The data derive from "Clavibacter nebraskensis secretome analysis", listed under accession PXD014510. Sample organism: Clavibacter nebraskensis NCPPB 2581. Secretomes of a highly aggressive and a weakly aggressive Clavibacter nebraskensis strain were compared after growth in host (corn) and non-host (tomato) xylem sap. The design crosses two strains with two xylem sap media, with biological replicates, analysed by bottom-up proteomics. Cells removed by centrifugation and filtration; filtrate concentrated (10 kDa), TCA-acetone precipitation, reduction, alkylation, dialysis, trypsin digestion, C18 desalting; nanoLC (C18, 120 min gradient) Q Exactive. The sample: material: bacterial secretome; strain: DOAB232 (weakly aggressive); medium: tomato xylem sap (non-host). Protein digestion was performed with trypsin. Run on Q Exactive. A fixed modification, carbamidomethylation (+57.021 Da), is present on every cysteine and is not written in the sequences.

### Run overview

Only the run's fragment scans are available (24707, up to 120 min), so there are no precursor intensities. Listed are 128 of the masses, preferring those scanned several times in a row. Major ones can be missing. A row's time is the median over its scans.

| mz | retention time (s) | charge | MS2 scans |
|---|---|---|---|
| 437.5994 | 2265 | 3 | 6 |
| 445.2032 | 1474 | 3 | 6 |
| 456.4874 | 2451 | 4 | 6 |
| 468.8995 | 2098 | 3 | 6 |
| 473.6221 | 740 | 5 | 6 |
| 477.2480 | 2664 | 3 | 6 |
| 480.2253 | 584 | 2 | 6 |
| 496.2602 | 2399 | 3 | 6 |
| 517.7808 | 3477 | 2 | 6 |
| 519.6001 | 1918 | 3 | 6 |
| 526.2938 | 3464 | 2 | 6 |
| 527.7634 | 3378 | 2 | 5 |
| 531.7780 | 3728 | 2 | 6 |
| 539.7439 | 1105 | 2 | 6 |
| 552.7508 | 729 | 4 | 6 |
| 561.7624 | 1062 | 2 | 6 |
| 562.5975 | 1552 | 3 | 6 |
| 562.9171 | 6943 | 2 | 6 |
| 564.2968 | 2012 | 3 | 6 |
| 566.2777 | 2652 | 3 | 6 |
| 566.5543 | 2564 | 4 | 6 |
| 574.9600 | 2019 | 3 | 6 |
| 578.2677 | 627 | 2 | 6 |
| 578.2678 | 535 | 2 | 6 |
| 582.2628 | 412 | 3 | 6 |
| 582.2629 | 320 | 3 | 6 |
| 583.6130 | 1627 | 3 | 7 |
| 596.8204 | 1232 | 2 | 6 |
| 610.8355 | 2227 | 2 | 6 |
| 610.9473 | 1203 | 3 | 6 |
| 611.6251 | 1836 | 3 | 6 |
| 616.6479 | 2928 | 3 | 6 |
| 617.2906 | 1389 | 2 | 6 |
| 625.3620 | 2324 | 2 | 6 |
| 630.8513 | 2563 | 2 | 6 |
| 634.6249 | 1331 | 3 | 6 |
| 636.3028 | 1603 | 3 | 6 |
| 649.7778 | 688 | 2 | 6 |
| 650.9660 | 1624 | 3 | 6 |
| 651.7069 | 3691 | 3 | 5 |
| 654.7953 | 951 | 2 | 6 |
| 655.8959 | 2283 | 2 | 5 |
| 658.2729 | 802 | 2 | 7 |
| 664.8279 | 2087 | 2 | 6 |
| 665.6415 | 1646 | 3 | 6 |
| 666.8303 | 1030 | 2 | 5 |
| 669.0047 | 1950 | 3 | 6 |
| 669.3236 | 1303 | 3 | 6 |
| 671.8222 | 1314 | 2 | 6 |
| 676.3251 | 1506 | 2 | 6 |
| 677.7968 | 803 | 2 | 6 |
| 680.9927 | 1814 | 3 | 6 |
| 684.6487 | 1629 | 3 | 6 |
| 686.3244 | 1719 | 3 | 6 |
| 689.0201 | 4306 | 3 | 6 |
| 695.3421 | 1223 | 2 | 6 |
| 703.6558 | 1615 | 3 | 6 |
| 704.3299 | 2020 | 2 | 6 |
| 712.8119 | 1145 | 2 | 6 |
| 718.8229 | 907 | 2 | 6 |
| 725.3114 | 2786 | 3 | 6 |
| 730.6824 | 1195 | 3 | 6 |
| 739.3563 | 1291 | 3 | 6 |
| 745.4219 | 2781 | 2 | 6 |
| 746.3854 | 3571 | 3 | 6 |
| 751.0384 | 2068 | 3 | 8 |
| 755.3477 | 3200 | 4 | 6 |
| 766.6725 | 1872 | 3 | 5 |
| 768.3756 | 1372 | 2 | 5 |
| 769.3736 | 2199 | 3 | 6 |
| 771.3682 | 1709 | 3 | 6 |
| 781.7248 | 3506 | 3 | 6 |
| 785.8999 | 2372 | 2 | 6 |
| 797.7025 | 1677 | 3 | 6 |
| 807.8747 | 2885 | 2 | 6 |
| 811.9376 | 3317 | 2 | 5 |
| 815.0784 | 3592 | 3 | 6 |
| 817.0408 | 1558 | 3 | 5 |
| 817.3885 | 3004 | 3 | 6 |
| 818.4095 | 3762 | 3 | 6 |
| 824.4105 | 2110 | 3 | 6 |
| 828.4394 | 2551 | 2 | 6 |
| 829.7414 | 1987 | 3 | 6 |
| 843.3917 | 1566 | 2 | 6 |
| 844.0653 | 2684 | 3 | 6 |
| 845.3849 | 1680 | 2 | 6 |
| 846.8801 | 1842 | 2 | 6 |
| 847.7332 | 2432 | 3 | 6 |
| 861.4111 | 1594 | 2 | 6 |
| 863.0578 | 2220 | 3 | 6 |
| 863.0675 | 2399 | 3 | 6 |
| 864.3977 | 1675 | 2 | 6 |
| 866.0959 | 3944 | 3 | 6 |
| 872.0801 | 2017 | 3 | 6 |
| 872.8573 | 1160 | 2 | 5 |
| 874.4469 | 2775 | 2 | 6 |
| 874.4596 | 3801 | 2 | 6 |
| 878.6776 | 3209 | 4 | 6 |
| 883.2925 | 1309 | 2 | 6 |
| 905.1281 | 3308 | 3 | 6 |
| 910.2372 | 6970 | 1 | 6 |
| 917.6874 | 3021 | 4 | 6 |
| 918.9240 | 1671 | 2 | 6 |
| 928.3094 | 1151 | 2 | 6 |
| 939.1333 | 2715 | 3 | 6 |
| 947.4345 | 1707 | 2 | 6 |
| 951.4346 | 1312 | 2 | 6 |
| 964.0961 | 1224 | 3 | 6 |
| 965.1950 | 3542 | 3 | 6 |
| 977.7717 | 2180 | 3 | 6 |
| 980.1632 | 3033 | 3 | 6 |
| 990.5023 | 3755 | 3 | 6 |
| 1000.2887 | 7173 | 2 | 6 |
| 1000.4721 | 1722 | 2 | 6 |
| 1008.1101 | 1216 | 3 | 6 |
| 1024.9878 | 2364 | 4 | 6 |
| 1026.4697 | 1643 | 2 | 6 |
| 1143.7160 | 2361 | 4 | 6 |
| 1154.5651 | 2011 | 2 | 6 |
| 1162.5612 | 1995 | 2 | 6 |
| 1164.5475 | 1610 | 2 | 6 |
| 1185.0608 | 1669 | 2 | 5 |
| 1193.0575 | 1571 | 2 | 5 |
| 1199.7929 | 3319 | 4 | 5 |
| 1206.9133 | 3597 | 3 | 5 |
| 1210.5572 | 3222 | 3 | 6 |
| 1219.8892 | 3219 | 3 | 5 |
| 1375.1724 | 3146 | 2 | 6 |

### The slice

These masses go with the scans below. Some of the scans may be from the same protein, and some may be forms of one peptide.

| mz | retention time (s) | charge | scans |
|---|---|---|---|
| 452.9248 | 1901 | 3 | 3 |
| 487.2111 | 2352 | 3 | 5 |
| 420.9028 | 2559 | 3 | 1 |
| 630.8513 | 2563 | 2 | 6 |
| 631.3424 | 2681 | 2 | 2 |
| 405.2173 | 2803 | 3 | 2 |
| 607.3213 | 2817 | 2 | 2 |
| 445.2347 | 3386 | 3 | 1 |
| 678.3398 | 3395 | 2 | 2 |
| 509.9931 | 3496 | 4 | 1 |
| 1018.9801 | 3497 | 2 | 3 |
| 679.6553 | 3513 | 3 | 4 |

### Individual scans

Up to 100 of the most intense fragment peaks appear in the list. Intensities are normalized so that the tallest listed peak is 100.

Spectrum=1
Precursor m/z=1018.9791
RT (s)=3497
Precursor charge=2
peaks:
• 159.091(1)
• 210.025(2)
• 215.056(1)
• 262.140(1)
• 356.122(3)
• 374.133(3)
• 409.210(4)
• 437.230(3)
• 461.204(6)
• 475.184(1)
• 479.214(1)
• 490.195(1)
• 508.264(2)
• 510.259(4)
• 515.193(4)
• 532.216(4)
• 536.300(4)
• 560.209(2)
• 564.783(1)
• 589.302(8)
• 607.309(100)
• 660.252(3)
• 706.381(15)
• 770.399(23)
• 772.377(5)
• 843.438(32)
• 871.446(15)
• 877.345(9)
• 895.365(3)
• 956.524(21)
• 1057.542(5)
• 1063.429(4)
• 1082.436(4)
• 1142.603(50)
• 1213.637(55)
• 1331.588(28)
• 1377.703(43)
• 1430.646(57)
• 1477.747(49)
Peak identities:
- y2, 262.14
- y3, 409.21
- y4, 510.26
- y5, 607.31
- y6, 706.38
- y7, 843.44
- y8, 956.52
- y9, 1142.60
- y10, 1213.64
- y12, 1477.75
- b5, 374.13
- b6, 560.21
- b9, 895.37
- b12, 1331.59
- b13, 1430.65
- y5-H2O, 589.30
- b5-H2O, 356.12
- b9-H2O, 877.35
- b10-H2O, 1063.43
- a6, 532.22
- int(WIH), 437.23
- int(PTFD), 461.20
- int(SDWT), 490.20
- int(WIHV), 536.30
- imm W, 159.09
Call: GGGSDWTYAWIHVPTFDK
Estimated probability: 99%

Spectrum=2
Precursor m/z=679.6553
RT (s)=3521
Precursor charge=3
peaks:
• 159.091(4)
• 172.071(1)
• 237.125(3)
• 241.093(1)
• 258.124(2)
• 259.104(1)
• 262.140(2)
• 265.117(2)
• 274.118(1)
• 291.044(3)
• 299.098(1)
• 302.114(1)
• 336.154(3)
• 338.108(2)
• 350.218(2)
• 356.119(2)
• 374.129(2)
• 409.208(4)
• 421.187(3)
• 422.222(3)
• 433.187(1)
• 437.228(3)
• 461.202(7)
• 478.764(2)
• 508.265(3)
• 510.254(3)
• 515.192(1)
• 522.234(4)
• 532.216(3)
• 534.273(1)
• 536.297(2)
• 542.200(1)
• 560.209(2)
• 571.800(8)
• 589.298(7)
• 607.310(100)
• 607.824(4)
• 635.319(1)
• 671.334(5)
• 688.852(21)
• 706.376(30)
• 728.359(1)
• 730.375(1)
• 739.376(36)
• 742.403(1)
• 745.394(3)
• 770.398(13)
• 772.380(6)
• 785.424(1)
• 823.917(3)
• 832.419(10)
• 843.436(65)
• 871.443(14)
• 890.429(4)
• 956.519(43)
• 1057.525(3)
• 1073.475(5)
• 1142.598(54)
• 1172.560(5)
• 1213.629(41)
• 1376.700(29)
Same neutral mass as scan 1, in a different charge state and at about the same time. Recurring here: scan 1's y3, y4, y5, y6, y7, y8, y9 and y10.
Peak identities:
- y2, 262.14
- y3, 409.21
- y4, 510.25
- y5, 607.31
- y6, 706.38
- y7, 843.44
- y7++, 422.22
- y8, 956.52
- y8++, 478.76
- y9, 1142.60
- y9++, 571.80
- y10, 1213.63
- y11, 1376.70
- y11++, 688.85
- y12++, 739.38
- y13++, 832.42
- b3, 172.07
- b4, 259.10
- b5, 374.13
- b6, 560.21
- y5-H2O, 589.30
- y12-H2O++, 730.38
- b4-H2O, 241.09
- b5-H2O, 356.12
- b6-H2O, 542.20
- a6, 532.22
- int(TY-CO), 237.13
- int(AW), 258.12
- int(TY), 265.12
- int(DW-CO), 274.12
- int(DW), 302.11
- int(TYA), 336.15
- int(IHV), 350.22
- int(YAW), 421.19
- int(WIH), 437.23
- int(PTFD), 461.20
- int(AWIH), 508.27
- int(WTYA), 522.23
- int(YAWI), 534.27
- int(WIHV), 536.30
- imm W, 159.09
Call: GGGSDWTYAWIHVPTFDK
Estimated probability: 99%

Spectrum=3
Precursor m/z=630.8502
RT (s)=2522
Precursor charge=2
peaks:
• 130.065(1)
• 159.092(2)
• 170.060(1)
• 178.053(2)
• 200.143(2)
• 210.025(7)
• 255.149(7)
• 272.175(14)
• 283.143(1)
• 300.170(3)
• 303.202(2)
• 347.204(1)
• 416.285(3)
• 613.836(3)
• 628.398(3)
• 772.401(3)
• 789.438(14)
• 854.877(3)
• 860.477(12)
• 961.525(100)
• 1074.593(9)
Peak identities:
- y3, 303.20
- y4, 416.29
- y8, 789.44
- y9, 860.48
- y10, 961.53
- b2, 300.17
- a2, 272.18
- imm W, 159.09
Call: WLTANASTLGVK
Estimated probability: 90%

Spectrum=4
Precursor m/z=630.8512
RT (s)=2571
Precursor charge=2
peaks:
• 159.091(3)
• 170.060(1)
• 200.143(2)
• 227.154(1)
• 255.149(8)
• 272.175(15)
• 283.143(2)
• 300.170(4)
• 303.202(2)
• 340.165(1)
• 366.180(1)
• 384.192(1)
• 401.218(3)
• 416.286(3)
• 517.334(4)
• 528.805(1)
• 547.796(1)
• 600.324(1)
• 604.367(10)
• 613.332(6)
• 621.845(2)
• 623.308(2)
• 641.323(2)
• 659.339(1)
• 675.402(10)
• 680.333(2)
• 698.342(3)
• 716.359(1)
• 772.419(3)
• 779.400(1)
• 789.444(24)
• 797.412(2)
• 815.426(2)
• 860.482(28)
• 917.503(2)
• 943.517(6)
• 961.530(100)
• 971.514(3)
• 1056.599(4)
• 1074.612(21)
The same precursor as scan 3. Recurring here: that scan's b2, y3, y4, y8, y9 and y10.
Peak identities:
- y3, 303.20
- y4, 416.29
- y5, 517.33
- y6, 604.37
- y7, 675.40
- y8, 789.44
- y9, 860.48
- y10, 961.53
- y11, 1074.61
- b2, 300.17
- b3, 401.22
- y8-NH3, 772.42
- y10-H2O, 943.52
- y11-H2O, 1056.60
- y11-H2O++, 528.81
- a2, 272.18
- parent-H2O++, 621.85
- imm W, 159.09
Call: WLTANASTLGVK
Estimated probability: 99%

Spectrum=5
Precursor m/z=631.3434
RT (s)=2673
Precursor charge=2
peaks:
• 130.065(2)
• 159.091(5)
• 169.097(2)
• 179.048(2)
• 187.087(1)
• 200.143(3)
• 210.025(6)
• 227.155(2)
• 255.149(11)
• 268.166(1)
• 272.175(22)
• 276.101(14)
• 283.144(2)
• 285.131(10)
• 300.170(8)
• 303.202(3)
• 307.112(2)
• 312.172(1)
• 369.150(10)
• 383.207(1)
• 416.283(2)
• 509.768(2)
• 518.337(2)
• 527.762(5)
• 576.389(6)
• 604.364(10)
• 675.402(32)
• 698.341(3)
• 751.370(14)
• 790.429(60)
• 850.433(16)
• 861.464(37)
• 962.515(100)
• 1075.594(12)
Relative to scan 4, this peptide measures about 0.98 Da heavier. The peaks in common include that scan's b2, y3, y4, y6 and y7. Moved by the same mass: scan 4's y8 to 790.43, y9 to 861.46, y10 to 962.52, y11 to 1075.59.
Peak identities:
- y3, 303.20
- y4, 416.28
- y6, 604.36
- y7, 675.40
- y8, 790.43
- y9, 861.46
- y10, 962.52
- y11, 1075.59
- b2, 300.17
- b3-H2O, 383.21
- a2, 272.18
- imm W, 159.09
Call: WLTAN[Deamidated]ASTLGVK
Estimated probability: 99%

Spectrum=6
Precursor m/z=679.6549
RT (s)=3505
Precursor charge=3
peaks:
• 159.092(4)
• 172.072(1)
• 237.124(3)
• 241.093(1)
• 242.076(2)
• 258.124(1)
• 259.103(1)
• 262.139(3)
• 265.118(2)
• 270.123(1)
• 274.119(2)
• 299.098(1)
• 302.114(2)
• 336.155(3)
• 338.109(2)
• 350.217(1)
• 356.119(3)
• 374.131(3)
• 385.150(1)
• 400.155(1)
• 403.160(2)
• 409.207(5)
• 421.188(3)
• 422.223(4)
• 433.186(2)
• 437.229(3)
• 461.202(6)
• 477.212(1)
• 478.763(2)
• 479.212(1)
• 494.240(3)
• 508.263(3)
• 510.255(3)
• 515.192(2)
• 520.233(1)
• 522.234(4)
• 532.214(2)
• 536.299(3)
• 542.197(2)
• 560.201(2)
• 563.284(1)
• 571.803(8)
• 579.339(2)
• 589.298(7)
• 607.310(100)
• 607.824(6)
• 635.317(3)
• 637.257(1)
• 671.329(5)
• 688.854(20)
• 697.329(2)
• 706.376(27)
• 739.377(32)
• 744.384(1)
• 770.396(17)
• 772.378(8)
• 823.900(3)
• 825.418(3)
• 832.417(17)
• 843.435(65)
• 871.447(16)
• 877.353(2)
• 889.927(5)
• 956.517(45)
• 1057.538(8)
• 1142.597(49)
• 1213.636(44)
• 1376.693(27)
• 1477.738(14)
The same neutral mass as scan 1, in a different charge state and at about the same time. The peaks in common include that scan's y4, y5, y6, y7, y8, y9, y10 and y12.
Peak identities:
- y2, 262.14
- y3, 409.21
- y4, 510.26
- y5, 607.31
- y6, 706.38
- y7, 843.44
- y7++, 422.22
- y8, 956.52
- y8++, 478.76
- y9, 1142.60
- y9++, 571.80
- y10, 1213.64
- y11, 1376.69
- y11++, 688.85
- y12, 1477.74
- y12++, 739.38
- y13++, 832.42
- y14++, 889.93
- b3, 172.07
- b4, 259.10
- b5, 374.13
- y5-H2O, 589.30
- y7-H2O, 825.42
- y9-NH3++, 563.28
- y13-NH3++, 823.90
- b4-H2O, 241.09
- b5-H2O, 356.12
- b6-H2O, 542.20
- b9-H2O, 877.35
- int(TY-CO), 237.12
- int(AW), 258.12
- int(TY), 265.12
- int(DW-CO), 274.12
- int(DW), 302.11
- int(TYA), 336.16
- int(IHV), 350.22
- int(DWT-H2O), 385.15
- int(DWT), 403.16
- int(YAW), 421.19
- int(WIH), 437.23
- int(PTFD), 461.20
- int(AWIH), 508.26
- int(WTYA), 522.23
- int(WIHV), 536.30
- imm W, 159.09
Call: GGGSDWTYAWIHVPTFDK
Estimated probability: 99%

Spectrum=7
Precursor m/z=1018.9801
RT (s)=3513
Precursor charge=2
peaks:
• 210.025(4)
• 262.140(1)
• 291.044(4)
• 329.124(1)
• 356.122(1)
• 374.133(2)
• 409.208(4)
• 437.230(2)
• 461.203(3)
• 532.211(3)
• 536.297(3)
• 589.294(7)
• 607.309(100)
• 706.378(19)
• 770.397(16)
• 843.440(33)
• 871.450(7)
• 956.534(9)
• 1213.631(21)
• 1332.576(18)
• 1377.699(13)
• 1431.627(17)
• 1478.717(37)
The same neutral mass as scan 2, at another charge and at about the same time. Shared peaks include that scan's b5, y2, y3, y5, y6, y7, y8 and y10.
Peak identities:
- y2, 262.14
- y3, 409.21
- y5, 607.31
- y6, 706.38
- y7, 843.44
- y8, 956.53
- y10, 1213.63
- b5, 374.13
- y5-H2O, 589.29
- b5-H2O, 356.12
- int(WIH), 437.23
- int(PTFD), 461.20
- int(WIHV), 536.30
Call: GGGSDWTYAWIHVPTFDK
Estimated probability: 90%

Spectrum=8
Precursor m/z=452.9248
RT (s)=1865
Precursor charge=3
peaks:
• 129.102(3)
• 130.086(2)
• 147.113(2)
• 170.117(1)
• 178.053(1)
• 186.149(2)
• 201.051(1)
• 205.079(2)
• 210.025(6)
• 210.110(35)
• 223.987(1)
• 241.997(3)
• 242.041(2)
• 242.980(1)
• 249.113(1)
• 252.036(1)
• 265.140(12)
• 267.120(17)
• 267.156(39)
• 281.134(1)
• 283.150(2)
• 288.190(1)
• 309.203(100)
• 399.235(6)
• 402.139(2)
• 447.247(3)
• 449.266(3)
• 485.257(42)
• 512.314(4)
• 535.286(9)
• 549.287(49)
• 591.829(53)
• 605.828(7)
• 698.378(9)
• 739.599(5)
Peak identities:
- y1, 147.11
- b3, 399.24
- b4, 512.31
- b6, 698.38
- b8++, 485.26
- b9++, 549.29
- b10++, 605.83
- y1-H2O, 129.10
- y1-NH3, 130.09
- y9-H2O++, 535.29
- y10-H2O++, 591.83
- parent-NH3+++, 447.25
Call: RLELADRDQLK
Estimated probability: 85%
Other candidates: something unlisted (prob. 15%)

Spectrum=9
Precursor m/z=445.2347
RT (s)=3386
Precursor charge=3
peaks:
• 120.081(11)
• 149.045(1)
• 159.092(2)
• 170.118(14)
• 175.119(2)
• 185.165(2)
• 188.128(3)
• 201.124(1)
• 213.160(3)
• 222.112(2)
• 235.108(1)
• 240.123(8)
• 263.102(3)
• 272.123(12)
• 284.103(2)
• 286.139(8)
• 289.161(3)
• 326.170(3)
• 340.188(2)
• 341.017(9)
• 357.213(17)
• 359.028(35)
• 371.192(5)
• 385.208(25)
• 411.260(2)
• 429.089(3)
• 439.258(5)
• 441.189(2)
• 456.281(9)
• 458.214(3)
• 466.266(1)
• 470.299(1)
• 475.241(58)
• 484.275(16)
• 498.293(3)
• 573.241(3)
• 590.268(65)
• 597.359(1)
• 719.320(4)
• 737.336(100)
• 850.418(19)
Peak identities:
- y1, 175.12
- y2, 289.16
- y3, 475.24
- y4, 590.27
- y5, 737.34
- y6, 850.42
- b3, 272.12
- b4, 385.21
- b5, 484.28
- b6, 597.36
- y3-NH3, 458.21
- y4-NH3, 573.24
- y5-H2O, 719.32
- b5-H2O, 466.27
- a4, 357.21
- a5, 456.28
- int(IV-CO), 185.17
- int(IV), 213.16
- int(FD-CO), 235.11
- int(FD), 263.10
- int(GDI), 286.14
- imm F, 120.08
- imm W, 159.09
Call: VGDIVIFDWNR
Estimated probability: 99%

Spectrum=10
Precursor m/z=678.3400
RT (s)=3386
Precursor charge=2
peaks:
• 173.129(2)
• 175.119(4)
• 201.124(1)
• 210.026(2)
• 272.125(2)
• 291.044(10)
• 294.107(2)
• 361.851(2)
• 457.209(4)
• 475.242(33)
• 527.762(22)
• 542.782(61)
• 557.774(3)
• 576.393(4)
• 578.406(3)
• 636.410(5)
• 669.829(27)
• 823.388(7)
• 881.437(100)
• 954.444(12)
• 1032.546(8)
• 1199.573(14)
Peak identities: no ion series assigned
Call: none found

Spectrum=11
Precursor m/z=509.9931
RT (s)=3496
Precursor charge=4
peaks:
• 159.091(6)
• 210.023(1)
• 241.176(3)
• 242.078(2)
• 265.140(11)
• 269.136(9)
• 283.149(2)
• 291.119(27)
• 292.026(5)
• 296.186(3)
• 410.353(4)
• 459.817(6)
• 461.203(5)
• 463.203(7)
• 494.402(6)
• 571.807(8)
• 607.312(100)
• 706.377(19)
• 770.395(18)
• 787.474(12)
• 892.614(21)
The same neutral mass as scan 6, at another charge and at about the same time. Shared peaks include that scan's y5, y6 and y9++.
Peak identities:
- y5, 607.31
- y6, 706.38
- y9++, 571.81
- int(PTFD), 461.20
- imm W, 159.09
Call: GGGSDWTYAWIHVPTFDK
Estimated probability: 60%
Other candidates: something unlisted (prob. 40%)

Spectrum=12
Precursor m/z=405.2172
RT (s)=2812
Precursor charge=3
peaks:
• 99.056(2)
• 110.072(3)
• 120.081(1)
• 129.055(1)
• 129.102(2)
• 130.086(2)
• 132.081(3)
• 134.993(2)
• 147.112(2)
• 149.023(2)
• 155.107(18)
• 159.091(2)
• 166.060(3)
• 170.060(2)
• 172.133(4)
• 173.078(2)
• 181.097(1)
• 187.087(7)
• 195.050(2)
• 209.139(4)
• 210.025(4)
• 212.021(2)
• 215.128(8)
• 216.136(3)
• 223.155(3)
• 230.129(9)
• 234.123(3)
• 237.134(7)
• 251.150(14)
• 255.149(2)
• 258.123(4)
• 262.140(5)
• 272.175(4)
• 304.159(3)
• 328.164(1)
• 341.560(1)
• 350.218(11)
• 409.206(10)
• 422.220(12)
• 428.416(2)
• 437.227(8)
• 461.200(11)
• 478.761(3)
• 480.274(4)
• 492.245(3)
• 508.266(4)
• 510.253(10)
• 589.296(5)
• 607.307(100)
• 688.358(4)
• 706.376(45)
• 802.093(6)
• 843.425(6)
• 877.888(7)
Relative to scan 6, this peptide measures about 823.31 Da lighter. The peaks in common include scan 6's y2, y3, y4, y5, y6, y7, y7++ and y8++.
Peak identities:
- y1, 147.11
- y2, 262.14
- y3, 409.21
- y4, 510.25
- y5, 607.31
- y5++, 304.16
- y6, 706.38
- y7, 843.43
- y7++, 422.22
- y8++, 478.76
- b2, 258.12
- b4, 508.27
- y1-H2O, 129.10
- y1-NH3, 130.09
- y4-H2O, 492.25
- y5-H2O, 589.30
- y6-H2O, 688.36
- a2, 230.13
- a4, 480.27
- int(HV-CO), 209.14
- int(IH-CO), 223.16
- int(HV), 237.13
- int(IH), 251.15
- int(IHV), 350.22
- int(WIH), 437.23
- int(PTFD), 461.20
- imm H, 110.07
- imm F, 120.08
- imm W, 159.09
Call: AWIHVPTFDK
Estimated probability: 99%

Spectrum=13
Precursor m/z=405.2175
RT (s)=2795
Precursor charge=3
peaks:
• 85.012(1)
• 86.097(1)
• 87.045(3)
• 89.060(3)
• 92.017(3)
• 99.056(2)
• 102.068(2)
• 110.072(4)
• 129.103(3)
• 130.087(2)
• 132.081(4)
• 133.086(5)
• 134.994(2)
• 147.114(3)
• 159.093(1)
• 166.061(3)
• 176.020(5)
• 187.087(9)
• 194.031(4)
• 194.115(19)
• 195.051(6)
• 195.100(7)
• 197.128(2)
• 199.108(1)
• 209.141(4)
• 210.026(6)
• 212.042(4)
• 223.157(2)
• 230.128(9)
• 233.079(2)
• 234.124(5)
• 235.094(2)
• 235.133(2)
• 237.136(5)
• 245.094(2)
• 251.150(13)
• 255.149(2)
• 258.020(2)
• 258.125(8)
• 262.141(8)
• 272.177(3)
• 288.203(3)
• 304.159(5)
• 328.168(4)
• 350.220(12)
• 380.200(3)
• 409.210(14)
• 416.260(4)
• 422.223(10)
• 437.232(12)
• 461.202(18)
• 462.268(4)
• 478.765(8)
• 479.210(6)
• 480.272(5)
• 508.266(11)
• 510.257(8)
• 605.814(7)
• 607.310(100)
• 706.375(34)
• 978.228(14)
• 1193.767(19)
Same precursor as scan 12 and at about the same time. Shared peaks include scan 12's y2, y3, y4, y5, y5++, y6, y7++ and y8++.
Peak identities:
- y1, 147.11
- y2, 262.14
- y3, 409.21
- y4, 510.26
- y5, 607.31
- y5++, 304.16
- y6, 706.38
- y7++, 422.22
- y8++, 478.77
- b2, 258.13
- b4, 508.27
- y1-H2O, 129.10
- y1-NH3, 130.09
- a2, 230.13
- a4, 480.27
- int(VP), 197.13
- int(PT), 199.11
- int(HV-CO), 209.14
- int(IH-CO), 223.16
- int(HV), 237.14
- int(IH), 251.15
- int(IHV), 350.22
- int(WIH), 437.23
- int(PTFD), 461.20
- imm L/I, 86.10
- imm H, 110.07
- imm W, 159.09
Call: AWIHVPTFDK
Estimated probability: 99%

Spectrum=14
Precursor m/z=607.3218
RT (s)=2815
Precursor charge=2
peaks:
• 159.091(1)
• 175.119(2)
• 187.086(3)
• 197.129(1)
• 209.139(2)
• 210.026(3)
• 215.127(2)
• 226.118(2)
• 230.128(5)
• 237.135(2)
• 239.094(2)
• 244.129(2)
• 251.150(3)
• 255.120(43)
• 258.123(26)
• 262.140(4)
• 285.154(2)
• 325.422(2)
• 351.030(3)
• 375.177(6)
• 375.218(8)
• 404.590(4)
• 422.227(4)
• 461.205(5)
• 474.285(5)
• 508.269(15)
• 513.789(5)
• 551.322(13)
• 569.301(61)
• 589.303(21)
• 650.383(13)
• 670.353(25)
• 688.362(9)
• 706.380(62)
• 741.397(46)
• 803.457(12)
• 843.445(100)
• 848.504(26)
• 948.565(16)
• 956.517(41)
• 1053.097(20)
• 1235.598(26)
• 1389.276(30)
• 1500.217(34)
Same neutral mass as scan 12, in a different charge state and at about the same time. The peaks in common include that scan's b2, b4, y2, y6 and y7++.
Peak identities:
- y2, 262.14
- y6, 706.38
- y7, 843.45
- y7++, 422.23
- y8, 956.52
- b2, 258.12
- b4, 508.27
- y2-H2O, 244.13
- y5-H2O, 589.30
- y6-H2O, 688.36
- a2, 230.13
- int(VP), 197.13
- int(HV-CO), 209.14
- int(HV), 237.14
- int(IH), 251.15
- int(PTFD), 461.21
- imm W, 159.09
Call: AWIHVPTFDK
Estimated probability: 55%
Other candidates: something unlisted (prob. 45%)

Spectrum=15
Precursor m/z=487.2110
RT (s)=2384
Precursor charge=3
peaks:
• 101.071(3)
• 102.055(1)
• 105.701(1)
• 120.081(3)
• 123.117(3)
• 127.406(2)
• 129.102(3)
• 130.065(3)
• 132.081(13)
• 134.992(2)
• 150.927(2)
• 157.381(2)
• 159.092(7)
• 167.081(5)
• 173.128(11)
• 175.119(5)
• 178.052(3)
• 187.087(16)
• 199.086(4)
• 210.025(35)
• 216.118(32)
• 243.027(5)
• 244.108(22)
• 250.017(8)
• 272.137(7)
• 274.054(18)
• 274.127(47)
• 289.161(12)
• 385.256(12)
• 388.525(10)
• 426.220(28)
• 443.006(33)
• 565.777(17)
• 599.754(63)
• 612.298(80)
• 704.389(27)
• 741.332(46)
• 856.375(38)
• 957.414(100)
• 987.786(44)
Peak identities:
- y1, 175.12
- y2, 289.16
- y3, 426.22
- y4, 612.30
- y6, 856.38
- y7, 957.41
- b2, 244.11
- y2-NH3, 272.14
- y9-H2O++, 599.75
- imm Q, 101.07
- imm E, 102.06
- imm W, 159.09
Call: GWQMTDEWHNR
Estimated probability: 99%

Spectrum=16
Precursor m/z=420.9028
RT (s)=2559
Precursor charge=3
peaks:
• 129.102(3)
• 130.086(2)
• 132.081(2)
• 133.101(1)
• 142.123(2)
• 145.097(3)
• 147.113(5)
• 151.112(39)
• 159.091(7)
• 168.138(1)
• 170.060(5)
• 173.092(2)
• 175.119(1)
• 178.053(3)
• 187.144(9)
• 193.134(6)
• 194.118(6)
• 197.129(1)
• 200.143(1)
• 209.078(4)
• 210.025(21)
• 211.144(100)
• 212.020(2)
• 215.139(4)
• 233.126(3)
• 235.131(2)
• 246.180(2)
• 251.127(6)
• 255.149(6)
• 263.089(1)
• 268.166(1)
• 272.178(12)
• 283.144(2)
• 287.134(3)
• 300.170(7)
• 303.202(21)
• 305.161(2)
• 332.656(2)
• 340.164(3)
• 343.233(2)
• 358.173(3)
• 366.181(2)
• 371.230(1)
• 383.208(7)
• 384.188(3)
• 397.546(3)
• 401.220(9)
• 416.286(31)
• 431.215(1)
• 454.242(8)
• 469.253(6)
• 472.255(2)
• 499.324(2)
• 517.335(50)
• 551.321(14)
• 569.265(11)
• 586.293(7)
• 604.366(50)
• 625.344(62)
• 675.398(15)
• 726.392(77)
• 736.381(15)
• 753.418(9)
Same neutral mass as scan 3, in a different charge state. The peaks in common include that scan's b2, y3 and y4.
Peak identities:
- y1, 147.11
- y2, 246.18
- y3, 303.20
- y4, 416.29
- y5, 517.34
- y6, 604.37
- y7, 675.40
- b2, 300.17
- b3, 401.22
- b4, 472.26
- b5, 586.29
- y1-H2O, 129.10
- y1-NH3, 130.09
- y5-H2O, 499.32
- b3-H2O, 383.21
- b4-H2O, 454.24
- b5-NH3, 569.27
- a2, 272.18
- int(TAN), 287.13
- int(TANA), 358.17
- int(TLGV), 371.23
- imm W, 159.09
Call: WLTANASTLGVK
Estimated probability: 99%

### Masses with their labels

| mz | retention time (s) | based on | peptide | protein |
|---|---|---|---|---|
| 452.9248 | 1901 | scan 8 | RLELADRDQLK | Conserved secreted protein (A0AAI8ZGD3) |
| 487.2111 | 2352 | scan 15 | GWQMTDEWHNR | Conserved secreted protein (A0AAI8ZGD3) |
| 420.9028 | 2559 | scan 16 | WLTANASTLGVK | Conserved secreted protein (A0AAI8ZGD3) |
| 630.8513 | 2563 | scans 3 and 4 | WLTANASTLGVK | Conserved secreted protein (A0AAI8ZGD3) |
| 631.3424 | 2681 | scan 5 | WLTAN[Deamidated]ASTLGVK | Conserved secreted protein (A0AAI8ZGD3) |
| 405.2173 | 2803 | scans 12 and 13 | AWIHVPTFDK | Conserved secreted protein (A0AAI8ZGD3) |
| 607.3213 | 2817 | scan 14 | AWIHVPTFDK (uncertain) | Conserved secreted protein (A0AAI8ZGD3), if the peptide is right |
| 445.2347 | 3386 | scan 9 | VGDIVIFDWNR | Conserved secreted protein (A0AAI8ZGD3) |
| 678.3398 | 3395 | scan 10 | not assigned | - |
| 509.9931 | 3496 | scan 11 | GGGSDWTYAWIHVPTFDK (uncertain) | Conserved secreted protein (A0AAI8ZGD3), if the peptide is right |
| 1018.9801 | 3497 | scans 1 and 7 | GGGSDWTYAWIHVPTFDK | Conserved secreted protein (A0AAI8ZGD3) |
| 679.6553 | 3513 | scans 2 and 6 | GGGSDWTYAWIHVPTFDK | Conserved secreted protein (A0AAI8ZGD3) |

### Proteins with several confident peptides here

- Scans 1, 2, 3, 4, 5, 6, 7, 8, 9, 12, 13, 15 and 16: 6 peptides of Conserved secreted protein (CMN_00466, A0AAI8ZGD3). These scans cover residues 181-243 of its 298 residues. Scans 11 and 14 may belong here too.